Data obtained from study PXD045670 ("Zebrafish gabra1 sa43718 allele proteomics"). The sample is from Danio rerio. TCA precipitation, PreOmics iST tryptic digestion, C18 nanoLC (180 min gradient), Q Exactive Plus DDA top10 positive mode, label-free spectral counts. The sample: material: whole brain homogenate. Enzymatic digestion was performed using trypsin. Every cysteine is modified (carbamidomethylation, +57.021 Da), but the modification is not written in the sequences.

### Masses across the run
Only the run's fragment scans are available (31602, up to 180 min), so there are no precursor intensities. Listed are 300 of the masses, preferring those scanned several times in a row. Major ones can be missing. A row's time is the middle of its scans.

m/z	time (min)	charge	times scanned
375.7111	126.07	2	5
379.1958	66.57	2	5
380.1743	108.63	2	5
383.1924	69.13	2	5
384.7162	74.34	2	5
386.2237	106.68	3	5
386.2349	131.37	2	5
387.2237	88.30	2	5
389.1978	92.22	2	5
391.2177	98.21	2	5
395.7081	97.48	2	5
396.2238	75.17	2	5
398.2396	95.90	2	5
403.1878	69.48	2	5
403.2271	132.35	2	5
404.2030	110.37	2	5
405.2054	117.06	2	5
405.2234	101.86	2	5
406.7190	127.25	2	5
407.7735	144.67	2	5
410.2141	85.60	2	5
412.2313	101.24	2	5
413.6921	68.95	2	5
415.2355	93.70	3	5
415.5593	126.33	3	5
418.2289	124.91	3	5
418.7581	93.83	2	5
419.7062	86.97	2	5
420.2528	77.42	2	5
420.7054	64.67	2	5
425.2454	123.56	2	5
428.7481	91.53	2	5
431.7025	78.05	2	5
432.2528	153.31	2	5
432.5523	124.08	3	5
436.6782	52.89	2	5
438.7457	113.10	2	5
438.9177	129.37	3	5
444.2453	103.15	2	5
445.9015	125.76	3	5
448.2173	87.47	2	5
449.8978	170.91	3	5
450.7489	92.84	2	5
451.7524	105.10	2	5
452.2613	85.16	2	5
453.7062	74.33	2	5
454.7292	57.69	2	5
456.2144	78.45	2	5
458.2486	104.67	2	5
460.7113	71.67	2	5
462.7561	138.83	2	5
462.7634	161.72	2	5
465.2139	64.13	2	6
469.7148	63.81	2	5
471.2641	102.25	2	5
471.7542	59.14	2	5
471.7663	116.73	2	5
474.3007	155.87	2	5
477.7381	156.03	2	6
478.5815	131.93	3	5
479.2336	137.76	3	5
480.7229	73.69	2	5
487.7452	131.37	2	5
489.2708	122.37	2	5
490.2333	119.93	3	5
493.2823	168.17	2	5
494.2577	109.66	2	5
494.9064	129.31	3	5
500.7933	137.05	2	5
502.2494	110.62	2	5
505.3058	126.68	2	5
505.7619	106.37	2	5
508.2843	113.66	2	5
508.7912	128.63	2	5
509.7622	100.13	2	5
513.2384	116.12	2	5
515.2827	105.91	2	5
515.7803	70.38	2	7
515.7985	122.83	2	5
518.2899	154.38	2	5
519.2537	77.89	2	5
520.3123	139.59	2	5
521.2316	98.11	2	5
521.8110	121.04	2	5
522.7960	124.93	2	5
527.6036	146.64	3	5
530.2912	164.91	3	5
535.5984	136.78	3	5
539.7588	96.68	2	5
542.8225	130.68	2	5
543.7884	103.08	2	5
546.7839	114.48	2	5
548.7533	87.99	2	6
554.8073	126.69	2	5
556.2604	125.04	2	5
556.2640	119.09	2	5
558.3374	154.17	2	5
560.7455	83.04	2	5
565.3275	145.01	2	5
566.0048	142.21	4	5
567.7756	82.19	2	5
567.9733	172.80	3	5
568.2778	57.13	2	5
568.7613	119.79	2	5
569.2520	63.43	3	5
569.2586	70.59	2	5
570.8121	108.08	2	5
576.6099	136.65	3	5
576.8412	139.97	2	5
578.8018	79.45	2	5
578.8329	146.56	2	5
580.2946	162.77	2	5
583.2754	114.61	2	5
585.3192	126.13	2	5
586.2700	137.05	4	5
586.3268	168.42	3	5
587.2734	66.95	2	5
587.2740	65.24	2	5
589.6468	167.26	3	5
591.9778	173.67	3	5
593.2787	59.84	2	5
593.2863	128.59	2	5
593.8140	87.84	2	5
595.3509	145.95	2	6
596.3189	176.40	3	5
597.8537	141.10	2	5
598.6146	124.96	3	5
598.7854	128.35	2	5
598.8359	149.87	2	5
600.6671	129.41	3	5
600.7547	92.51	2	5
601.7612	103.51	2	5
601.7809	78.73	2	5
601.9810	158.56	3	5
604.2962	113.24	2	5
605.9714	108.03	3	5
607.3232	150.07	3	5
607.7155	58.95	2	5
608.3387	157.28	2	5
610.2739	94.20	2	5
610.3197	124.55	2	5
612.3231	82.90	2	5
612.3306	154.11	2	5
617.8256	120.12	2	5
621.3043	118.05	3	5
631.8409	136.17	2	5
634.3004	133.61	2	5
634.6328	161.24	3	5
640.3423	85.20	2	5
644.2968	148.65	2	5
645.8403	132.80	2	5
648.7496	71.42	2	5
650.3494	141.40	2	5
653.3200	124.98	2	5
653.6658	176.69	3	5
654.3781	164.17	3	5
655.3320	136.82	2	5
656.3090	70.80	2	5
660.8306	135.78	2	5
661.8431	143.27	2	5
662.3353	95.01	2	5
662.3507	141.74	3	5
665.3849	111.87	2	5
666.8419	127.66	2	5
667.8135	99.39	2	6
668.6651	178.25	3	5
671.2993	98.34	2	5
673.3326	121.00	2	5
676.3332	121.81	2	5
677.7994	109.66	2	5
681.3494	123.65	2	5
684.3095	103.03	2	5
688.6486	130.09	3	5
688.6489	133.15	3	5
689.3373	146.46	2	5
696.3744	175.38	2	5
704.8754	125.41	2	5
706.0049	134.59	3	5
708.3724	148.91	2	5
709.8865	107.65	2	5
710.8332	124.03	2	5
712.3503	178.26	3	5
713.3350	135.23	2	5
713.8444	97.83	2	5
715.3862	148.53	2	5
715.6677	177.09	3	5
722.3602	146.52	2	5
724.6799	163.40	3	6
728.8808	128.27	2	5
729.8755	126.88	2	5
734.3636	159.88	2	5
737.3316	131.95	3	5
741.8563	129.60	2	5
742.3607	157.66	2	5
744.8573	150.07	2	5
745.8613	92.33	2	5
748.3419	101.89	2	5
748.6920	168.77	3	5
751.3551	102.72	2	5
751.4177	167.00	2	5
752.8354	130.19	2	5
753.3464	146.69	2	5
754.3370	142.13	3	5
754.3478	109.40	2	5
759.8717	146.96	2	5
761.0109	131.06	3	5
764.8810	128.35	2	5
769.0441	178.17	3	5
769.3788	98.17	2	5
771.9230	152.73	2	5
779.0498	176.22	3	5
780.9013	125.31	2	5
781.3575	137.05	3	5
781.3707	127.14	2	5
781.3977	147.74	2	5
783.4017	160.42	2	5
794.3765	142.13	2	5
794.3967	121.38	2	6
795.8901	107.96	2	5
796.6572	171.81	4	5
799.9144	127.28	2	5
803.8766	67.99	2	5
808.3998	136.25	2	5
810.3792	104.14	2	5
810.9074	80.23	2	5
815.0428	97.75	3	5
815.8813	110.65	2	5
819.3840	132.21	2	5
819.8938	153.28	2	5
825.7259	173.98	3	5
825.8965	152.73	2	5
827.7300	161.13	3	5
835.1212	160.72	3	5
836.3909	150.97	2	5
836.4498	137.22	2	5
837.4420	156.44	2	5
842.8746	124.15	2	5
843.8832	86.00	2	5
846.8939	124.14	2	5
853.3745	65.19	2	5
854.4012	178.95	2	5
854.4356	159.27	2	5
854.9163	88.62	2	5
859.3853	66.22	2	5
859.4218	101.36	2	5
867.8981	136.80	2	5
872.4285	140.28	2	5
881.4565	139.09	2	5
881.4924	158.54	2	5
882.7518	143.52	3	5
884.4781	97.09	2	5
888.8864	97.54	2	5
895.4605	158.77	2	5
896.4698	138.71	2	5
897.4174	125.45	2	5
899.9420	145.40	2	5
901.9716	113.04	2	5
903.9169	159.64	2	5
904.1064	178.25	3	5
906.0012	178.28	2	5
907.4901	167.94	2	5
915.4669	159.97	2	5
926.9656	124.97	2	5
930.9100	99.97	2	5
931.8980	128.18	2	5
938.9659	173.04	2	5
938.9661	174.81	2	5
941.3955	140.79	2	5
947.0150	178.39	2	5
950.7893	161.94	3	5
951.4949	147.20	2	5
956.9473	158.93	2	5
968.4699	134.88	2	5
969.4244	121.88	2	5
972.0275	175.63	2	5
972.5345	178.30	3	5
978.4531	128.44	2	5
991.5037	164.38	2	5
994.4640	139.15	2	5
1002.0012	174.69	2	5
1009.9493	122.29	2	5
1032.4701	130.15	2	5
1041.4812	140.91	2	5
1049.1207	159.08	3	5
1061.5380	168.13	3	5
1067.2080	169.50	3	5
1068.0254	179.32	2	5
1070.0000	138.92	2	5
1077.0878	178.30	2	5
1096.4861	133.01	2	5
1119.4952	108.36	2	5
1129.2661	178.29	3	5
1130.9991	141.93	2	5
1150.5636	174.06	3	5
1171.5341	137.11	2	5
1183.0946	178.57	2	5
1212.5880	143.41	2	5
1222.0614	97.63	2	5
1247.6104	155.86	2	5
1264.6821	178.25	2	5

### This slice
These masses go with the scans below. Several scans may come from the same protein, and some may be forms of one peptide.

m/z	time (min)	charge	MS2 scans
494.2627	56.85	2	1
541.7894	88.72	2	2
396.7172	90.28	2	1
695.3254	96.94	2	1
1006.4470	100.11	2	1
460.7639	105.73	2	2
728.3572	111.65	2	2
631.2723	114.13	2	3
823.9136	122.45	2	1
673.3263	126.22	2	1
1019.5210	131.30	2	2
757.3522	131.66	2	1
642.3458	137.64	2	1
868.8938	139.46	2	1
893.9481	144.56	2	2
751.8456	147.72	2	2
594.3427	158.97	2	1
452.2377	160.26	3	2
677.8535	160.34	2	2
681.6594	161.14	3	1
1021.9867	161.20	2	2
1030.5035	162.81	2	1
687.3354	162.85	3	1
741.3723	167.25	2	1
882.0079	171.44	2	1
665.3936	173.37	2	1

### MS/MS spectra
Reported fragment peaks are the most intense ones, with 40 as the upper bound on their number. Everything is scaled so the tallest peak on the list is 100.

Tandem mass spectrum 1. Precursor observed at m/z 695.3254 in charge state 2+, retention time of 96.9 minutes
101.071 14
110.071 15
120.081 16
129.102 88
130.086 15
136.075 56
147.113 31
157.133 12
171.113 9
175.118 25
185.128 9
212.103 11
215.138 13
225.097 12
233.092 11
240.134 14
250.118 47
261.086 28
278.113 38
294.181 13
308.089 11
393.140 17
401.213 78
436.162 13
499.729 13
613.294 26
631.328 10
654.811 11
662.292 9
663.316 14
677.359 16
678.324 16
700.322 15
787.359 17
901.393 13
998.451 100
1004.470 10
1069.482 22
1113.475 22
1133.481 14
Match: KQAAEEEM[Oxidation]YFK (0.90)
Annotation: y1 = 147.113; y2 = 294.181; y9 = 1133.481; y1-H2O = 129.102; y1-NH3 = 130.086; y9-CH4SO = 1069.482; b2-NH3 = 240.134; imm(Q) = 101.071; imm(F) = 120.081; imm(Y) = 136.075
Probably mixed in: NYDPNSSPDPER (2+, m/z 695.80): y1 = 175.118; b2 = 278.113; b3 = 393.140; y3 = 401.213; y5 = 613.294; y6 = 700.322; y7 = 787.359; y9 = 998.451; y10 = 1113.475

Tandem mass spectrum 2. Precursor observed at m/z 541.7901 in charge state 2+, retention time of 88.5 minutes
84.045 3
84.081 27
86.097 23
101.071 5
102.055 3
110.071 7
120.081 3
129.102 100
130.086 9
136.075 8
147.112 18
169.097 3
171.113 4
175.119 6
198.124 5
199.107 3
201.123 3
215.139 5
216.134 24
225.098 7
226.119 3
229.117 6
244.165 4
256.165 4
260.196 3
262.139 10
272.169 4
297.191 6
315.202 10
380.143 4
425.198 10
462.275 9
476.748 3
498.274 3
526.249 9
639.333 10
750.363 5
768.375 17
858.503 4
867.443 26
Match: SKVELTYDK (0.99)
Annotation: y1 = 147.112; y2 = 262.139; y3 = 425.198; y4 = 526.249; y5 = 639.333; y6 = 768.375; y7 = 867.443; y8++ = 498.274; b2 = 216.134; b3 = 315.202; y1-H2O = 129.102; y1-NH3 = 130.086; y6-H2O = 750.363; b2-H2O = 198.124; b2-NH3 = 199.107; b3-H2O = 297.191; int VE-CO = 201.123; int LT = 215.139; int VE = 229.117; int TYD = 380.143; imm(E-H2O) = 84.045; imm(K-NH3) = 84.081; imm(L/I) = 86.097; imm(E) = 102.055; imm(Y) = 136.075

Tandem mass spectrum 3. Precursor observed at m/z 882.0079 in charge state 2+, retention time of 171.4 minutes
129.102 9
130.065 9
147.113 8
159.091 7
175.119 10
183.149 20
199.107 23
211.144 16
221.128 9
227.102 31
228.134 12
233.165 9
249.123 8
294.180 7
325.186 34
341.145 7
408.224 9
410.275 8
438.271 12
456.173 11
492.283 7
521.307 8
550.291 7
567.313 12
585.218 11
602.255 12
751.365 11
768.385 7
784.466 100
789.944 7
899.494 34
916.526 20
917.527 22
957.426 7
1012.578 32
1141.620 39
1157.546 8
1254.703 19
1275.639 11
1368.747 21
Match: QVPALVRLAAFHQGAGK (0.60); alternatively something else (0.40)
Annotation: y1 = 147.113; y12 = 1254.703; b2 = 228.134; b3 = 325.186; y1-H2O = 129.102; b5-NH3 = 492.283

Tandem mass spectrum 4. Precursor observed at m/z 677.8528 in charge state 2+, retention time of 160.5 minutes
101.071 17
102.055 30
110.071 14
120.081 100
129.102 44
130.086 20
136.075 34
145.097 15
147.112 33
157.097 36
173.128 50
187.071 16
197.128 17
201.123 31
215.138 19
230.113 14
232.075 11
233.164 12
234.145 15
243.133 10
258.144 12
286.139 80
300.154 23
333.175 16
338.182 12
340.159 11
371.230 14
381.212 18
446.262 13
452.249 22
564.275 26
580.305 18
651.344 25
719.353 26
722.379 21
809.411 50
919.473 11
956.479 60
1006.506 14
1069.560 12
Match: VGEIFSAAGAAFSK (0.99)
Annotation: y1 = 147.112; y2 = 234.145; y3 = 381.212; y4 = 452.249; y6 = 580.305; y7 = 651.344; y8 = 722.379; y9 = 809.411; y10 = 956.479; y11 = 1069.560; b2 = 157.097; b3 = 286.139; y1-NH3 = 130.086; a2 = 129.102; a3 = 258.144; int GE = 187.071; int EI-CO = 215.138; int SAA = 230.113; int EI = 243.133; int GEI = 300.154; imm(E) = 102.055; imm(F) = 120.081

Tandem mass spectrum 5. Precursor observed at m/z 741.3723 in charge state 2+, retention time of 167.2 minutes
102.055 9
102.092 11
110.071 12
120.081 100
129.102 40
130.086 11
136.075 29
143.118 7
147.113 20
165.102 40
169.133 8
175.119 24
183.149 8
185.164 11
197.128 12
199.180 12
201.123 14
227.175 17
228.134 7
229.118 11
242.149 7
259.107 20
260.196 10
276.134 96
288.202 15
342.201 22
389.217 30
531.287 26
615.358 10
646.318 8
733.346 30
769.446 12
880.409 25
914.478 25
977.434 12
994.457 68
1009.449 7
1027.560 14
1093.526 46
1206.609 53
Match: FQLVNFSDNELR (0.99)
Annotation: y1 = 175.119; y2 = 288.202; y4 = 531.287; y5 = 646.318; y6 = 733.346; y7 = 880.409; y8 = 994.457; y9 = 1093.526; y10 = 1206.609; b2 = 276.134; b3 = 389.217; y8-NH3 = 977.434; b2-NH3 = 259.107; int QL = 242.149; imm(E) = 102.055; imm(F) = 120.081

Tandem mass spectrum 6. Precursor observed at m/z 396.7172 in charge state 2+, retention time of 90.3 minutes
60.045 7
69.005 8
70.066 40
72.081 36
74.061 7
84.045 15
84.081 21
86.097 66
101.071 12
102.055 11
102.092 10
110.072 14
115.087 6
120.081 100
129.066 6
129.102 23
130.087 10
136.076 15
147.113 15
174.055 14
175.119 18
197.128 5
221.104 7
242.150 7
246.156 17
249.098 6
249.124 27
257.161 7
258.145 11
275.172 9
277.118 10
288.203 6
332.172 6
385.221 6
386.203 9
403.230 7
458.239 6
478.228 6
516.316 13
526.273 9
Match: FEIQAGK (0.99)
Annotation: y1 = 147.113; y3 = 275.172; y4 = 403.230; y5 = 516.316; b2 = 277.118; y1-H2O = 129.102; y1-NH3 = 130.087; y3-H2O = 257.161; y3-NH3 = 258.145; y4-H2O = 385.221; y4-NH3 = 386.203; a2 = 249.124; int AG = 129.066; int IQ = 242.150; imm(E-H2O) = 84.045; imm(K-NH3) = 84.081; imm(L/I) = 86.097; imm(Q) = 101.071; imm(E) = 102.055; imm(F) = 120.081

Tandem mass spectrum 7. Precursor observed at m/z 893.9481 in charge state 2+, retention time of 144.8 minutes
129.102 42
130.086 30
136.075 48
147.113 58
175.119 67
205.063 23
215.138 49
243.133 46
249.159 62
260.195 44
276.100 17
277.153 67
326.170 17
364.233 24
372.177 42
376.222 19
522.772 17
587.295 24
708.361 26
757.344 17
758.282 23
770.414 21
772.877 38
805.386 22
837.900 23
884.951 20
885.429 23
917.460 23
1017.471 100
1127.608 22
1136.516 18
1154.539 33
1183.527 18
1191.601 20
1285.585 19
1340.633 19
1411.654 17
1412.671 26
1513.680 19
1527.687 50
Match: IYVASVHPDLSDDDIK (0.99)
Annotation: y1 = 147.113; y2 = 260.195; y7 = 805.386; y9 = 1017.471; y10 = 1154.539; y12 = 1340.633; y13 = 1411.654; b2 = 277.153; b3 = 376.222; b7 = 770.414; b13 = 1412.671; b14 = 1527.687; y1-H2O = 129.102; y1-NH3 = 130.086; y10-H2O = 1136.516; a2 = 249.159; p-H2O++ = 884.951; p-NH3++ = 885.429; int PDL = 326.170; imm(Y) = 136.075

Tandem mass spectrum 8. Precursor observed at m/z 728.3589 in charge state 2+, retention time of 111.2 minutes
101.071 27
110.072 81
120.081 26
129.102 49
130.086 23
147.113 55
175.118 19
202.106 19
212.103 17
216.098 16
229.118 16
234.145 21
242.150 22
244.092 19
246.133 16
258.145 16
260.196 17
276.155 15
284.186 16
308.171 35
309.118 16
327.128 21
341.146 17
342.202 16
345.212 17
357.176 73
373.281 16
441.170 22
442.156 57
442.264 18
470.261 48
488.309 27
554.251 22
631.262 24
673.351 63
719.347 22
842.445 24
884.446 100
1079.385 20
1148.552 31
Match: QSQDLPNPNEVSK (0.90)
Annotation: y1 = 147.113; y2 = 234.145; y6 = 673.351; y8 = 884.446; b2 = 216.098; y1-H2O = 129.102; y1-NH3 = 130.086; b3-NH3 = 327.128; b4-H2O = 441.170; b4-NH3 = 442.156; b5-H2O = 554.251; a1 = 101.071; p-H2O++ = 719.347; int PNE = 341.146; int QDL = 357.176

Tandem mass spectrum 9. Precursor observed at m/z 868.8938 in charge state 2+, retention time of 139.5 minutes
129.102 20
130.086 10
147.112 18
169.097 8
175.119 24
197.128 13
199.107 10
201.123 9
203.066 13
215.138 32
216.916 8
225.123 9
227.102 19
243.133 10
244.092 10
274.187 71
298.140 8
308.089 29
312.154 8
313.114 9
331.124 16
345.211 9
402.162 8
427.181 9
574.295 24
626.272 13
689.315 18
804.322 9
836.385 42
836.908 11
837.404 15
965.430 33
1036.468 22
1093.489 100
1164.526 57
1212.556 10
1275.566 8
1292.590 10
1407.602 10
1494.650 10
Match: ELSDQAGAEFDNADVR (0.99)
Annotation: y1 = 175.119; y2 = 274.187; y5 = 574.295; y6 = 689.315; y7 = 836.385; y8 = 965.430; y9 = 1036.468; y10 = 1093.489; y11 = 1164.526; y12 = 1292.590; y13 = 1407.602; y14 = 1494.650; b2 = 243.133; y12-NH3 = 1275.566; b2-H2O = 225.123; b3-H2O = 312.154; b4-H2O = 427.181; b6-H2O = 626.272; a2 = 215.138; int LS = 201.123; int SD = 203.066; int DQ = 244.092; int SDQ-H2O = 313.114; int SDQ = 331.124; int SDQA = 402.162

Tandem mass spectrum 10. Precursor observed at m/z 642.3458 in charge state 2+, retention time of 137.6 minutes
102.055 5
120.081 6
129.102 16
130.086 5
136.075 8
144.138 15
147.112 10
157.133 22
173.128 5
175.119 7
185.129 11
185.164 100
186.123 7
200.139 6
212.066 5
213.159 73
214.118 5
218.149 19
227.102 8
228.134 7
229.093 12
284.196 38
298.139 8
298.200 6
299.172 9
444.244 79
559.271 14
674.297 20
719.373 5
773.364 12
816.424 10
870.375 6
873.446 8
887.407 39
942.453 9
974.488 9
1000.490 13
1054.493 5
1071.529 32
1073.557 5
Match: VIAINVDDPEAK (0.99)
Annotation: y1 = 147.112; y2 = 218.149; y4 = 444.244; y5 = 559.271; y6 = 674.297; y7 = 773.364; y8 = 887.407; y9 = 1000.490; y10 = 1071.529; b2 = 213.159; b3 = 284.196; y1-H2O = 129.102; y1-NH3 = 130.086; y2-H2O = 200.139; y8-NH3 = 870.375; y10-NH3 = 1054.493; a2 = 185.164; int IA-CO = 157.133; int IA = 185.129; int NV-CO = 186.123; int NV = 214.118; int PE = 227.102; int IN = 228.134; int PEA = 298.139; int AIN = 299.172; imm(E) = 102.055

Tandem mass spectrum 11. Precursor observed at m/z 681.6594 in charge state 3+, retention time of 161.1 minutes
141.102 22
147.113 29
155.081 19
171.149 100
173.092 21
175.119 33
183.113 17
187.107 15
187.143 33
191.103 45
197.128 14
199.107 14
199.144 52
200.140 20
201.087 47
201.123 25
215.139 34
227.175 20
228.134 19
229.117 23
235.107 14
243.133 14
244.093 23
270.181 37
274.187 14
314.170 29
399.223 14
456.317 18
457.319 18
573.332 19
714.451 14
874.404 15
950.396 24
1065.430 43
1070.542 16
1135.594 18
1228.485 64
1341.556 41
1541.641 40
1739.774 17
Match: VVAELYDQDRFNSSDLTA (0.90)
Annotation: y2 = 191.103; b2 = 199.144; b3 = 270.181; b4 = 399.223; b15 = 1739.774; y2-H2O = 173.092; a2 = 171.149; int AEL = 314.170

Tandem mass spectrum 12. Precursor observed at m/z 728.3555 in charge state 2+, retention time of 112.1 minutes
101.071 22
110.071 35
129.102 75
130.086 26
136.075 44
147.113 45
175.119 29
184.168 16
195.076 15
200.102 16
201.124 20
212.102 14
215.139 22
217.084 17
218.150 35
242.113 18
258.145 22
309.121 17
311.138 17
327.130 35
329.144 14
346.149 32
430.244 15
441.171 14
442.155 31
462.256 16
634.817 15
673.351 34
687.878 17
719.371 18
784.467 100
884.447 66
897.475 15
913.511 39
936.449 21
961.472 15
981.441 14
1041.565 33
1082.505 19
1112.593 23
Same precursor as scan 8. Recurring here: scan 8's y1, y6 and y8.
Match: QSQDLPNPNEVSK (0.90)
Annotation: y1 = 147.113; y4 = 462.256; y6 = 673.351; y8 = 884.447; y1-H2O = 129.102; y1-NH3 = 130.086; b3-NH3 = 327.130; b4-H2O = 441.171; b4-NH3 = 442.155; a1 = 101.071

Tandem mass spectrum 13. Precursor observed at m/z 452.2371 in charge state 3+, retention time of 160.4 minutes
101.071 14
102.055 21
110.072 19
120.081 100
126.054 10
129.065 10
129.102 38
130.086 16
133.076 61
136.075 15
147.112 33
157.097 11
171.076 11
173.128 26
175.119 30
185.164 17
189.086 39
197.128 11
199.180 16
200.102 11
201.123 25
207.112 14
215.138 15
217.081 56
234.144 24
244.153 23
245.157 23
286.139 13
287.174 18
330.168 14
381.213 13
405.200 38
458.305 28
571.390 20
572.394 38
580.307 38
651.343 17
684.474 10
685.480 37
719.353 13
Same neutral mass as scan 4, at another charge and at about the same time. Shared peaks include that scan's b2, b3, y1, y2, y3, y6 and y7.
Match: VGEIFSAAGAAFSK (0.99)
Annotation: y1 = 147.112; y2 = 234.144; y3 = 381.213; y6 = 580.307; y7 = 651.343; b2 = 157.097; b3 = 286.139; y1-NH3 = 130.086; a2 = 129.102; int AAG = 200.102; imm(E) = 102.055; imm(F) = 120.081

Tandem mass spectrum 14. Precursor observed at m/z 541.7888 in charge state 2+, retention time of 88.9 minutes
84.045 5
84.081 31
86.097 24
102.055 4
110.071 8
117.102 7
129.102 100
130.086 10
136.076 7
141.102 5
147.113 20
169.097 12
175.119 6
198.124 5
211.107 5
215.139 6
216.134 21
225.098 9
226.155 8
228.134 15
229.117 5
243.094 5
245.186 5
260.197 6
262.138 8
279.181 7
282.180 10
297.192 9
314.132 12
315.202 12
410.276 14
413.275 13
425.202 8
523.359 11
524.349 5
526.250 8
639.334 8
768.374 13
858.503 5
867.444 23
Same precursor as scan 2 and at about the same time. The peaks in common include that scan's b3, y1, y2, y3, y4, y5, y6 and y7.
Match: SKVELTYDK (0.99)
Annotation: y1 = 147.113; y2 = 262.138; y3 = 425.202; y4 = 526.250; y5 = 639.334; y6 = 768.374; y7 = 867.444; b2 = 216.134; b3 = 315.202; y1-H2O = 129.102; y1-NH3 = 130.086; b2-H2O = 198.124; b3-H2O = 297.192; imm(E-H2O) = 84.045; imm(K-NH3) = 84.081; imm(L/I) = 86.097; imm(E) = 102.055; imm(Y) = 136.076

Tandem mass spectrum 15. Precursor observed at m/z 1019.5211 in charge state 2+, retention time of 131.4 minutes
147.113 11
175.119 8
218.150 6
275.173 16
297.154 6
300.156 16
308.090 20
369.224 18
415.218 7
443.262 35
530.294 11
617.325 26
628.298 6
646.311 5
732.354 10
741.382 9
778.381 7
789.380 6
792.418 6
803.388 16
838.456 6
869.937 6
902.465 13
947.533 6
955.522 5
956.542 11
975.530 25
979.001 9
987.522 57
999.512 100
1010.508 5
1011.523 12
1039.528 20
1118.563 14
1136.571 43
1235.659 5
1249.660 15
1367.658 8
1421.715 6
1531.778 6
Match: LGELTM[Oxidation]QLHPVADSSPAGAK (0.99)
Annotation: y1 = 147.113; y2 = 218.150; y3 = 275.173; y5 = 443.262; y6 = 530.294; y7 = 617.325; y8 = 732.354; y9 = 803.388; y11 = 999.512; y13 = 1249.660; y17++ = 869.937; b3 = 300.156; b7 = 789.380; b8 = 902.465; b9 = 1039.528; b10 = 1136.571; b11 = 1235.659; b13 = 1421.715; b9-CH4SO = 975.530; b10-H2O = 1118.563; b15-CH4SO = 1531.778; p-CH4SO++ = 987.522; p-H2O++ = 1010.508; int PAGA = 297.154

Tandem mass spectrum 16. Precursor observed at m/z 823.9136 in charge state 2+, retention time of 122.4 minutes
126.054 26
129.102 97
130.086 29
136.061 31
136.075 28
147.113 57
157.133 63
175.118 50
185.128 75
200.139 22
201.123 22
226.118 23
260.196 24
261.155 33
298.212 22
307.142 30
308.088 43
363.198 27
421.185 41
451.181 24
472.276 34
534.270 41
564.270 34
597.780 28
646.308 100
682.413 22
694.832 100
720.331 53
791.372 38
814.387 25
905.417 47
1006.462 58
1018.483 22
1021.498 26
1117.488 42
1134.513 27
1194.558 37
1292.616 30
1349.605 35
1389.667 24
Match: ALLSQQTNAGELNCK (0.99)
Annotation: y1 = 147.113; y2 = 307.142; y3 = 421.185; y4 = 534.270; y6 = 720.331; y7 = 791.372; y8 = 905.417; y9 = 1006.462; y10 = 1134.513; y12 = 1349.605; b2 = 185.128; b3 = 298.212; y1-H2O = 129.102; y1-NH3 = 130.086; y10-NH3 = 1117.488; a2 = 157.133; int LS = 201.123

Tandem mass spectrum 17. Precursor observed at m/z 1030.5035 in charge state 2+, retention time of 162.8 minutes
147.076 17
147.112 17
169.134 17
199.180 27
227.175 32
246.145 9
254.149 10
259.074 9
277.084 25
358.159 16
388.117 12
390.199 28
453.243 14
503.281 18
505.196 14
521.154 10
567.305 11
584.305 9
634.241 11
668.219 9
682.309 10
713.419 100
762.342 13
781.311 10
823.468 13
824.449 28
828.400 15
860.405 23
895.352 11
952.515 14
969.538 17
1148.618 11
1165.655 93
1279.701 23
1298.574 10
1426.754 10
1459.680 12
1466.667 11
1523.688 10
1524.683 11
Match: LDEM[Oxidation]EFNPVQQPLLNEK (0.99)
Annotation: y1 = 147.112; y3 = 390.199; y4 = 503.281; y6 = 713.419; y8 = 969.538; y10 = 1165.655; y11 = 1279.701; y12 = 1426.754; b3 = 358.159; b4 = 505.196; b5 = 634.241; b6 = 781.311; b7 = 895.352; y7-H2O = 823.468; y7-NH3 = 824.449; y8-NH3 = 952.515; y10-NH3 = 1148.618; int EM[Oxidation]-H2O = 259.074; int EM[Oxidation] = 277.084; int PVQQ = 453.243; int DEM[Oxidation]E = 521.154
Probably mixed in: LILPVGPAGGNQM[Oxidation]LEQYDK (2+, m/z 1030.03): b2 = 227.175; y5 = 682.309; y11 = 1298.574; y13 = 1466.667; y14 = 1523.688

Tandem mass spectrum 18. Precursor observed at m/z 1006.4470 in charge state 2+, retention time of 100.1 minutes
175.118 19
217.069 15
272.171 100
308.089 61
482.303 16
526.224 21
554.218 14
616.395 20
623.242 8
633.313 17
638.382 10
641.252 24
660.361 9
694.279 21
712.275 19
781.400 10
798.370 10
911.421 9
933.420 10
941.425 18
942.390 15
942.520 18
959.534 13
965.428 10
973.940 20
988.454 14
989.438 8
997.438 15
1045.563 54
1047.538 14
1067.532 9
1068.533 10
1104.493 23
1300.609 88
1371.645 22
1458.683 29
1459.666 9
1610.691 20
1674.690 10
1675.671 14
Match: TAEDHSAPVGNGQDSELER (0.99)
Annotation: y1 = 175.118; y5 = 633.313; y8 = 933.420; y10 = 1104.493; y12 = 1300.609; y13 = 1371.645; y14 = 1458.683; y15++ = 798.370; b5 = 554.218; b6 = 641.252; b10 = 965.428; b6-H2O = 623.242; b7-H2O = 694.279; a5 = 526.224; p-H2O++ = 997.438

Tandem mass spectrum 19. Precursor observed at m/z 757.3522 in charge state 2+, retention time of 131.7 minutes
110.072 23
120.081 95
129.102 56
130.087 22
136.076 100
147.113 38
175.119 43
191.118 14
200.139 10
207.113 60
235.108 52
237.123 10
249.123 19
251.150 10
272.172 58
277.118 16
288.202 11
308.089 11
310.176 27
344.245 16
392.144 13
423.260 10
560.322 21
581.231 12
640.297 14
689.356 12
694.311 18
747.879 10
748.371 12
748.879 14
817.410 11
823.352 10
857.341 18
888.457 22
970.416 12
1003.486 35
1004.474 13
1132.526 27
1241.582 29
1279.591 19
Match: YAFEDAQEHIYK (0.99)
Annotation: y1 = 147.113; y2 = 310.176; y3 = 423.260; y4 = 560.322; y5 = 689.356; y7 = 888.457; y8 = 1003.486; y9 = 1132.526; y10 = 1279.591; y10++ = 640.297; b2 = 235.108; y1-H2O = 129.102; y1-NH3 = 130.087; a2 = 207.113; int FE-CO = 249.123; int HI = 251.150; int FE = 277.118; int FED = 392.144; imm(H) = 110.072; imm(F) = 120.081; imm(Y) = 136.076

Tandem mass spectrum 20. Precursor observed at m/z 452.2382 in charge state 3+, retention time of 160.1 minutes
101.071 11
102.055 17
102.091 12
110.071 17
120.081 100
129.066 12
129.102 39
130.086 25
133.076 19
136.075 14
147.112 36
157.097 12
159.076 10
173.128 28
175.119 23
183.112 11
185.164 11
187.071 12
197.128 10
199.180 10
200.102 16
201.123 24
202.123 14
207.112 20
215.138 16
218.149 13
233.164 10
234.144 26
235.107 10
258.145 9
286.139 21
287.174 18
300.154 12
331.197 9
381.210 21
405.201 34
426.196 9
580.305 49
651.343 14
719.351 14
Same neutral mass as scan 4, at another charge and at about the same time. Shared peaks include that scan's b2, b3, y1, y2, y3, y6 and y7.
Match: VGEIFSAAGAAFSK (0.99)
Annotation: y1 = 147.112; y2 = 234.144; y3 = 381.210; y6 = 580.305; y7 = 651.343; b2 = 157.097; b3 = 286.139; y1-NH3 = 130.086; a2 = 129.102; a3 = 258.145; int AG-CO = 101.071; int AG = 129.066; int SA = 159.076; int GE = 187.071; int AAG = 200.102; int FS-CO = 207.112; int FS = 235.107; int GEI = 300.154; imm(E) = 102.055; imm(F) = 120.081

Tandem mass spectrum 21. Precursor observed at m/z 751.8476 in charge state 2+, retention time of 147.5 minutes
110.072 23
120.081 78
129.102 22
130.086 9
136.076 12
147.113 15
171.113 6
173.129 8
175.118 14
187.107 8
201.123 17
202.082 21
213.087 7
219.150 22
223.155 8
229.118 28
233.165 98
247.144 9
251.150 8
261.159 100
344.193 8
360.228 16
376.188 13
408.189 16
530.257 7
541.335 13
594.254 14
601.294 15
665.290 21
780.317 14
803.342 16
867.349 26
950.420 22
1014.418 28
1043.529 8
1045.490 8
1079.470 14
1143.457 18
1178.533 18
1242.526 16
Match: IFVEFSDAGEM[Oxidation]NK (0.99)
Annotation: y1 = 147.113; y3 = 408.189; y5 = 594.254; y6 = 665.290; y7 = 780.317; y8 = 867.349; y9 = 1014.418; y10 = 1143.457; b2 = 261.159; b3 = 360.228; b11 = 1242.526; y1-H2O = 129.102; y1-NH3 = 130.086; y3-CH4SO = 344.193; y5-CH4SO = 530.257; y6-CH4SO = 601.294; y9-CH4SO = 950.420; y11-CH4SO = 1178.533; a2 = 233.165; int VE-CO = 201.123; int FV-CO = 219.150; int VE = 229.118; int FV = 247.144; int FVE = 376.188; imm(F) = 120.081

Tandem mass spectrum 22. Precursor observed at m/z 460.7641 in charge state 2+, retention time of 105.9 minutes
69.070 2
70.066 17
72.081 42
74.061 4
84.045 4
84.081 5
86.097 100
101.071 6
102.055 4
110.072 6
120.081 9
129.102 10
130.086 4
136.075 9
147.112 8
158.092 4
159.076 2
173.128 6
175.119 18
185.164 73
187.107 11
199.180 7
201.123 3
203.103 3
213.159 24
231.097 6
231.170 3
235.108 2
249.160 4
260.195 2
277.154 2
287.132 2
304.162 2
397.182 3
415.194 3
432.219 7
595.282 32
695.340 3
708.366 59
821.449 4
Match: VIIYQER (0.99)
Annotation: y1 = 175.119; y2 = 304.162; y3 = 432.219; y4 = 595.282; y5 = 708.366; y6 = 821.449; b2 = 213.159; y1-NH3 = 158.092; y2-NH3 = 287.132; y3-NH3 = 415.194; a2 = 185.164; int IY-CO = 249.160; int IY = 277.154; imm(V) = 72.081; imm(E-H2O) = 84.045; imm(L/I) = 86.097; imm(Q) = 101.071; imm(E) = 102.055; imm(Y) = 136.075

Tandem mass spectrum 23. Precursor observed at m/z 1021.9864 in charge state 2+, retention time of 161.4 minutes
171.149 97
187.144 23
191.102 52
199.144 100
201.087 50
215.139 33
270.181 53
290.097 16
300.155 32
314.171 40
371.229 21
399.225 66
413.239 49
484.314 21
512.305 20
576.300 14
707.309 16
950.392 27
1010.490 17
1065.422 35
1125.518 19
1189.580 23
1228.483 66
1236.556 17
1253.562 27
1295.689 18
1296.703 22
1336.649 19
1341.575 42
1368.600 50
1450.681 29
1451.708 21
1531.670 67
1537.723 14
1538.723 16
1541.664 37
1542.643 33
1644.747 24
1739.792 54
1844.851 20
The same neutral mass as scan 11, in a different charge state and at about the same time. The peaks in common include scan 11's b2, b3, b4, b15 and y2.
Match: VVAELYDQDRFNSSDLTA (0.99)
Annotation: y2 = 191.102; y7 = 707.309; y9 = 1010.490; y10 = 1125.518; y11 = 1253.562; y12 = 1368.600; y13 = 1531.670; y14 = 1644.747; y16 = 1844.851; b2 = 199.144; b3 = 270.181; b4 = 399.225; b5 = 512.305; b10 = 1189.580; b11 = 1336.649; b12 = 1450.681; b13 = 1537.723; b15 = 1739.792; y11-NH3 = 1236.556; a2 = 171.149; a4 = 371.229; a5 = 484.314; int LT-CO = 187.144; int AE = 201.087; int LT = 215.139; int SSD = 290.097; int VAE = 300.155; int AEL = 314.171; int VAEL = 413.239; b13 M+1 = 1538.723

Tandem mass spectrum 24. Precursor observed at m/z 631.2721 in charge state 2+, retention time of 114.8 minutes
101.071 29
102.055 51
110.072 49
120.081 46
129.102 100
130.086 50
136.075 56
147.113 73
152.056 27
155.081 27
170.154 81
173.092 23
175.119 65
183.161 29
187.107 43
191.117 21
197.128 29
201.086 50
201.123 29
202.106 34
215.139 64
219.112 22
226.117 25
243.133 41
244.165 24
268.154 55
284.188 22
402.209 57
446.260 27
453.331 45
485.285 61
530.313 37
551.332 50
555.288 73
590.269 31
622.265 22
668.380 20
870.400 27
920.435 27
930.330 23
Match: QAAEEEM[Oxidation]YFK (0.60); alternatively something else (0.40)
Annotation: y1 = 147.113; y1-H2O = 129.102; y1-NH3 = 130.086; a1 = 101.071; p-H2O++ = 622.265; imm(E) = 102.055; imm(F) = 120.081; imm(Y) = 136.075

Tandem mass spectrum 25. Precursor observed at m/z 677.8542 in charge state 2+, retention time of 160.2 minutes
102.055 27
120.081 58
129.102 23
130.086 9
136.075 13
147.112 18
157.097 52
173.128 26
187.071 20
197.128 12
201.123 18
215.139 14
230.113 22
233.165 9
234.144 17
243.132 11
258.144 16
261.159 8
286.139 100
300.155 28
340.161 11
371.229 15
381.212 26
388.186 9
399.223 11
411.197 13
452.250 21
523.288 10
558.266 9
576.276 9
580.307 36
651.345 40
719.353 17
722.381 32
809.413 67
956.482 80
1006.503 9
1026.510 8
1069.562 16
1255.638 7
The same neutral mass as scan 20, in a different charge state and at about the same time. The peaks in common include scan 20's b2, b3, y1, y2, y3, y6 and y7.
Match: VGEIFSAAGAAFSK (0.99)
Annotation: y1 = 147.112; y2 = 234.144; y3 = 381.212; y4 = 452.250; y5 = 523.288; y6 = 580.307; y7 = 651.345; y8 = 722.381; y9 = 809.413; y10 = 956.482; y11 = 1069.562; y13 = 1255.638; b2 = 157.097; b3 = 286.139; b4 = 399.223; y1-NH3 = 130.086; a2 = 129.102; a3 = 258.144; a4 = 371.229; int GE = 187.071; int EI-CO = 215.139; int SAA = 230.113; int IF-CO = 233.165; int EI = 243.132; int IF = 261.159; int GEI = 300.155; imm(E) = 102.055; imm(F) = 120.081

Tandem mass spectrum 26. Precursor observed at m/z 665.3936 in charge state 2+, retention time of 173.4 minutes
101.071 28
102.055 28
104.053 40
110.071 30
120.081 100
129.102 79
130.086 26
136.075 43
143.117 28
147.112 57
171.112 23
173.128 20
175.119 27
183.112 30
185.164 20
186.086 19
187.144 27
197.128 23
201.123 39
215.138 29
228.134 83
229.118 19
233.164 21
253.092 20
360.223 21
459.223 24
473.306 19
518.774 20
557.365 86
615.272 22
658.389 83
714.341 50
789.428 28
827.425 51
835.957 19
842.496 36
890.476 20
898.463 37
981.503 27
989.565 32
Match: GAVLFGLDPSIIK (0.99)
Annotation: y1 = 147.112; y5 = 557.365; y8 = 842.496; y9 = 989.565; b3 = 228.134; b7 = 658.389; y1-H2O = 129.102; y1-NH3 = 130.086; a2 = 101.071; imm(F) = 120.081

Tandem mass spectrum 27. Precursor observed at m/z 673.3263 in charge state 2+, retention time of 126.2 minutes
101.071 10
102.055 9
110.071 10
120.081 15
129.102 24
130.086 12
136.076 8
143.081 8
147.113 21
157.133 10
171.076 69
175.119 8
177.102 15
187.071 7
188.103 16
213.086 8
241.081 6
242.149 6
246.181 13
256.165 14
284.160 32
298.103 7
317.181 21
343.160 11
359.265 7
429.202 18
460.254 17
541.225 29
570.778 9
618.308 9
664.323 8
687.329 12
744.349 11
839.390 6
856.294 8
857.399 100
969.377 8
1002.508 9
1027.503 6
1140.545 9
Match: QGEEDDAEIIVK (0.85); alternatively something else (0.15)
Annotation: y1 = 147.113; y2 = 246.181; y3 = 359.265; y1-H2O = 129.102; y1-NH3 = 130.086; b3-NH3 = 298.103; b8-H2O = 856.294; b9-H2O = 969.377; a1 = 101.071; p-H2O++ = 664.323; imm(E) = 102.055

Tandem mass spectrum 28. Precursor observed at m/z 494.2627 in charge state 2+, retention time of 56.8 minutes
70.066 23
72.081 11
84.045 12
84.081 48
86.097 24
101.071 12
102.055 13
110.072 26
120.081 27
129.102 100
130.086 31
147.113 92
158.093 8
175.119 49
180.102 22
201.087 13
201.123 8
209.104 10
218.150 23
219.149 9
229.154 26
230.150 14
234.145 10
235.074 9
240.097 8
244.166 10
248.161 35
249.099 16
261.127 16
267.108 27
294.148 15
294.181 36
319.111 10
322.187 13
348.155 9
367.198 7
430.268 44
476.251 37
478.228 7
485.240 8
Match: unassigned

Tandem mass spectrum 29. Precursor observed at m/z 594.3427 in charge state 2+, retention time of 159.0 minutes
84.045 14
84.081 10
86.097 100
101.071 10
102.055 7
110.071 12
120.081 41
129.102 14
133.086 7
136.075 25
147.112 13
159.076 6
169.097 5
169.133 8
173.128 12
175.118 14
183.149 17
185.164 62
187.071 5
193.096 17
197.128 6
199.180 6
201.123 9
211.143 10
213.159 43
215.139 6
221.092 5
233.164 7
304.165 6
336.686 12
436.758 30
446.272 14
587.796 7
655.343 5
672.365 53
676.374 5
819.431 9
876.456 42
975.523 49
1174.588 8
Match: IVVGFPEGLTR (0.99)
Annotation: y1 = 175.118; y4 = 446.272; y6 = 672.365; y6++ = 336.686; y7 = 819.431; y8 = 876.456; y9 = 975.523; b2 = 213.159; y6-NH3 = 655.343; a2 = 185.164; int EG-CO = 159.076; int EG = 187.071; int LT-H2O = 197.128; int LT = 215.139; int VGF = 304.165; imm(E-H2O) = 84.045; imm(L/I) = 86.097; imm(E) = 102.055; imm(F) = 120.081

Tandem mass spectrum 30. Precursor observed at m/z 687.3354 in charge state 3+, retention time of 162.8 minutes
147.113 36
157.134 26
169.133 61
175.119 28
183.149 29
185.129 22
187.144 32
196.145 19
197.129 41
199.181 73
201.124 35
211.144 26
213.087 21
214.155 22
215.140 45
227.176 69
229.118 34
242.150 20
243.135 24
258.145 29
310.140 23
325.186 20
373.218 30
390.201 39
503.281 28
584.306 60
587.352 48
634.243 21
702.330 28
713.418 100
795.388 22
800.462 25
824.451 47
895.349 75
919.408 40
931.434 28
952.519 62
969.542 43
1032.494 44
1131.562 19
Same neutral mass as scan 17, in a different charge state and at about the same time. Recurring here: scan 17's b5, b7, y1, y3, y4, y6 and y8.
Match: LDEM[Oxidation]EFNPVQQPLLNEK (0.99)
Annotation: y1 = 147.113; y3 = 390.201; y4 = 503.281; y6 = 713.418; y8 = 969.542; b2 = 229.118; b5 = 634.243; b7 = 895.349; y2-H2O = 258.145; y7-NH3 = 824.451; y8-NH3 = 952.519; a2 = 201.124; int PVQ = 325.186

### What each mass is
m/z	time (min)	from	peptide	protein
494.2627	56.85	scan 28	unknown	-
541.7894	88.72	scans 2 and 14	SKVELTYDK	cadm1a
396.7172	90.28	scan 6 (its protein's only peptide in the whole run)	FEIQAGK	myo1ha (rests on one peptide)
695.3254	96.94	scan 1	KQAAEEEM[Oxidation]YFK	atp5if1b
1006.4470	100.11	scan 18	TAEDHSAPVGNGQDSELER	puf60b
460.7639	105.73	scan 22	VIIYQER	puf60b
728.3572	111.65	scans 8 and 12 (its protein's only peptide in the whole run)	QSQDLPNPNEVSK	Zgc:165423 (F1Q9Z9) (rests on one peptide)
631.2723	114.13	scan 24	QAAEEEM[Oxidation]YFK (uncertain)	atp5if1b, if the peptide is right
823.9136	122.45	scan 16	ALLSQQTNAGELNCK	ppa1b
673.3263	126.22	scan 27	QGEEDDAEIIVK	puf60b
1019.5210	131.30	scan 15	LGELTM[Oxidation]QLHPVADSSPAGAK	BPTF-associated chromatin complex component 1 (Q5PR52)
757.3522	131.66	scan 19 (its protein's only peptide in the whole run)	YAFEDAQEHIYK	rgs7a (rests on one peptide)
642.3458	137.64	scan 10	VIAINVDDPEAK	ppa1b
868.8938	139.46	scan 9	ELSDQAGAEFDNADVR	hspa12a
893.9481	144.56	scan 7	IYVASVHPDLSDDDIK	a variant or close relative of puf60b
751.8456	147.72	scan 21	IFVEFSDAGEM[Oxidation]NK	puf60b
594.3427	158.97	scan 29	IVVGFPEGLTR	a variant or close relative of cadm1a
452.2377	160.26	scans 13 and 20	VGEIFSAAGAAFSK	BPTF-associated chromatin complex component 1 (Q5PR52)
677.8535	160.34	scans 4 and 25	VGEIFSAAGAAFSK	BPTF-associated chromatin complex component 1 (Q5PR52)
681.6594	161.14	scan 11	VVAELYDQDRFNSSDLTA	puf60b
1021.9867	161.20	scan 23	VVAELYDQDRFNSSDLTA	puf60b
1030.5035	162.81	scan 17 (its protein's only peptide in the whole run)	LDEM[Oxidation]EFNPVQQPLLNEK	wbp11 (rests on one peptide)
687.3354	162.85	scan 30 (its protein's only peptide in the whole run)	LDEM[Oxidation]EFNPVQQPLLNEK	wbp11 (rests on one peptide)
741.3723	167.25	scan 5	FQLVNFSDNELR	cadm1a
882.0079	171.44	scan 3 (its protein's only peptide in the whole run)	QVPALVRLAAFHQGAGK (uncertain)	si:ch73-105b23.6, if the peptide is right (rests on one peptide)
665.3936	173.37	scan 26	GAVLFGLDPSIIK	hspa12a

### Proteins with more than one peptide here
- Scans 2, 5, 14 and 29: 3 peptides of Cell adhesion molecule 1a isoform 3 (cadm1a, B0F6R0) or of its close relatives.
- Scans 4, 13, 15, 20 and 25: 2 peptides of BPTF-associated chromatin complex component 1 (zgc:103508, Q5PR52). These scans cover residues 8-41 of its 204 residues.
- Scans 7, 11, 18, 21, 22, 23 and 27: 6 peptides of Poly(U)-binding-splicing factor PUF60-B (puf60b, Q6IQE0) or of its close relatives.
- Scans 9 and 26: 2 peptides of Heat shock 70 kDa protein 12A isoform X1 (hspa12a, A0AC58HNR1). These scans cover residues 181-196 and 515-527 of its 671 residues.
- Scans 10 and 16: 2 peptides of inorganic diphosphatase (ppa1b, Q568N9). These scans cover residues 157-168 and 230-244 of its 291 residues.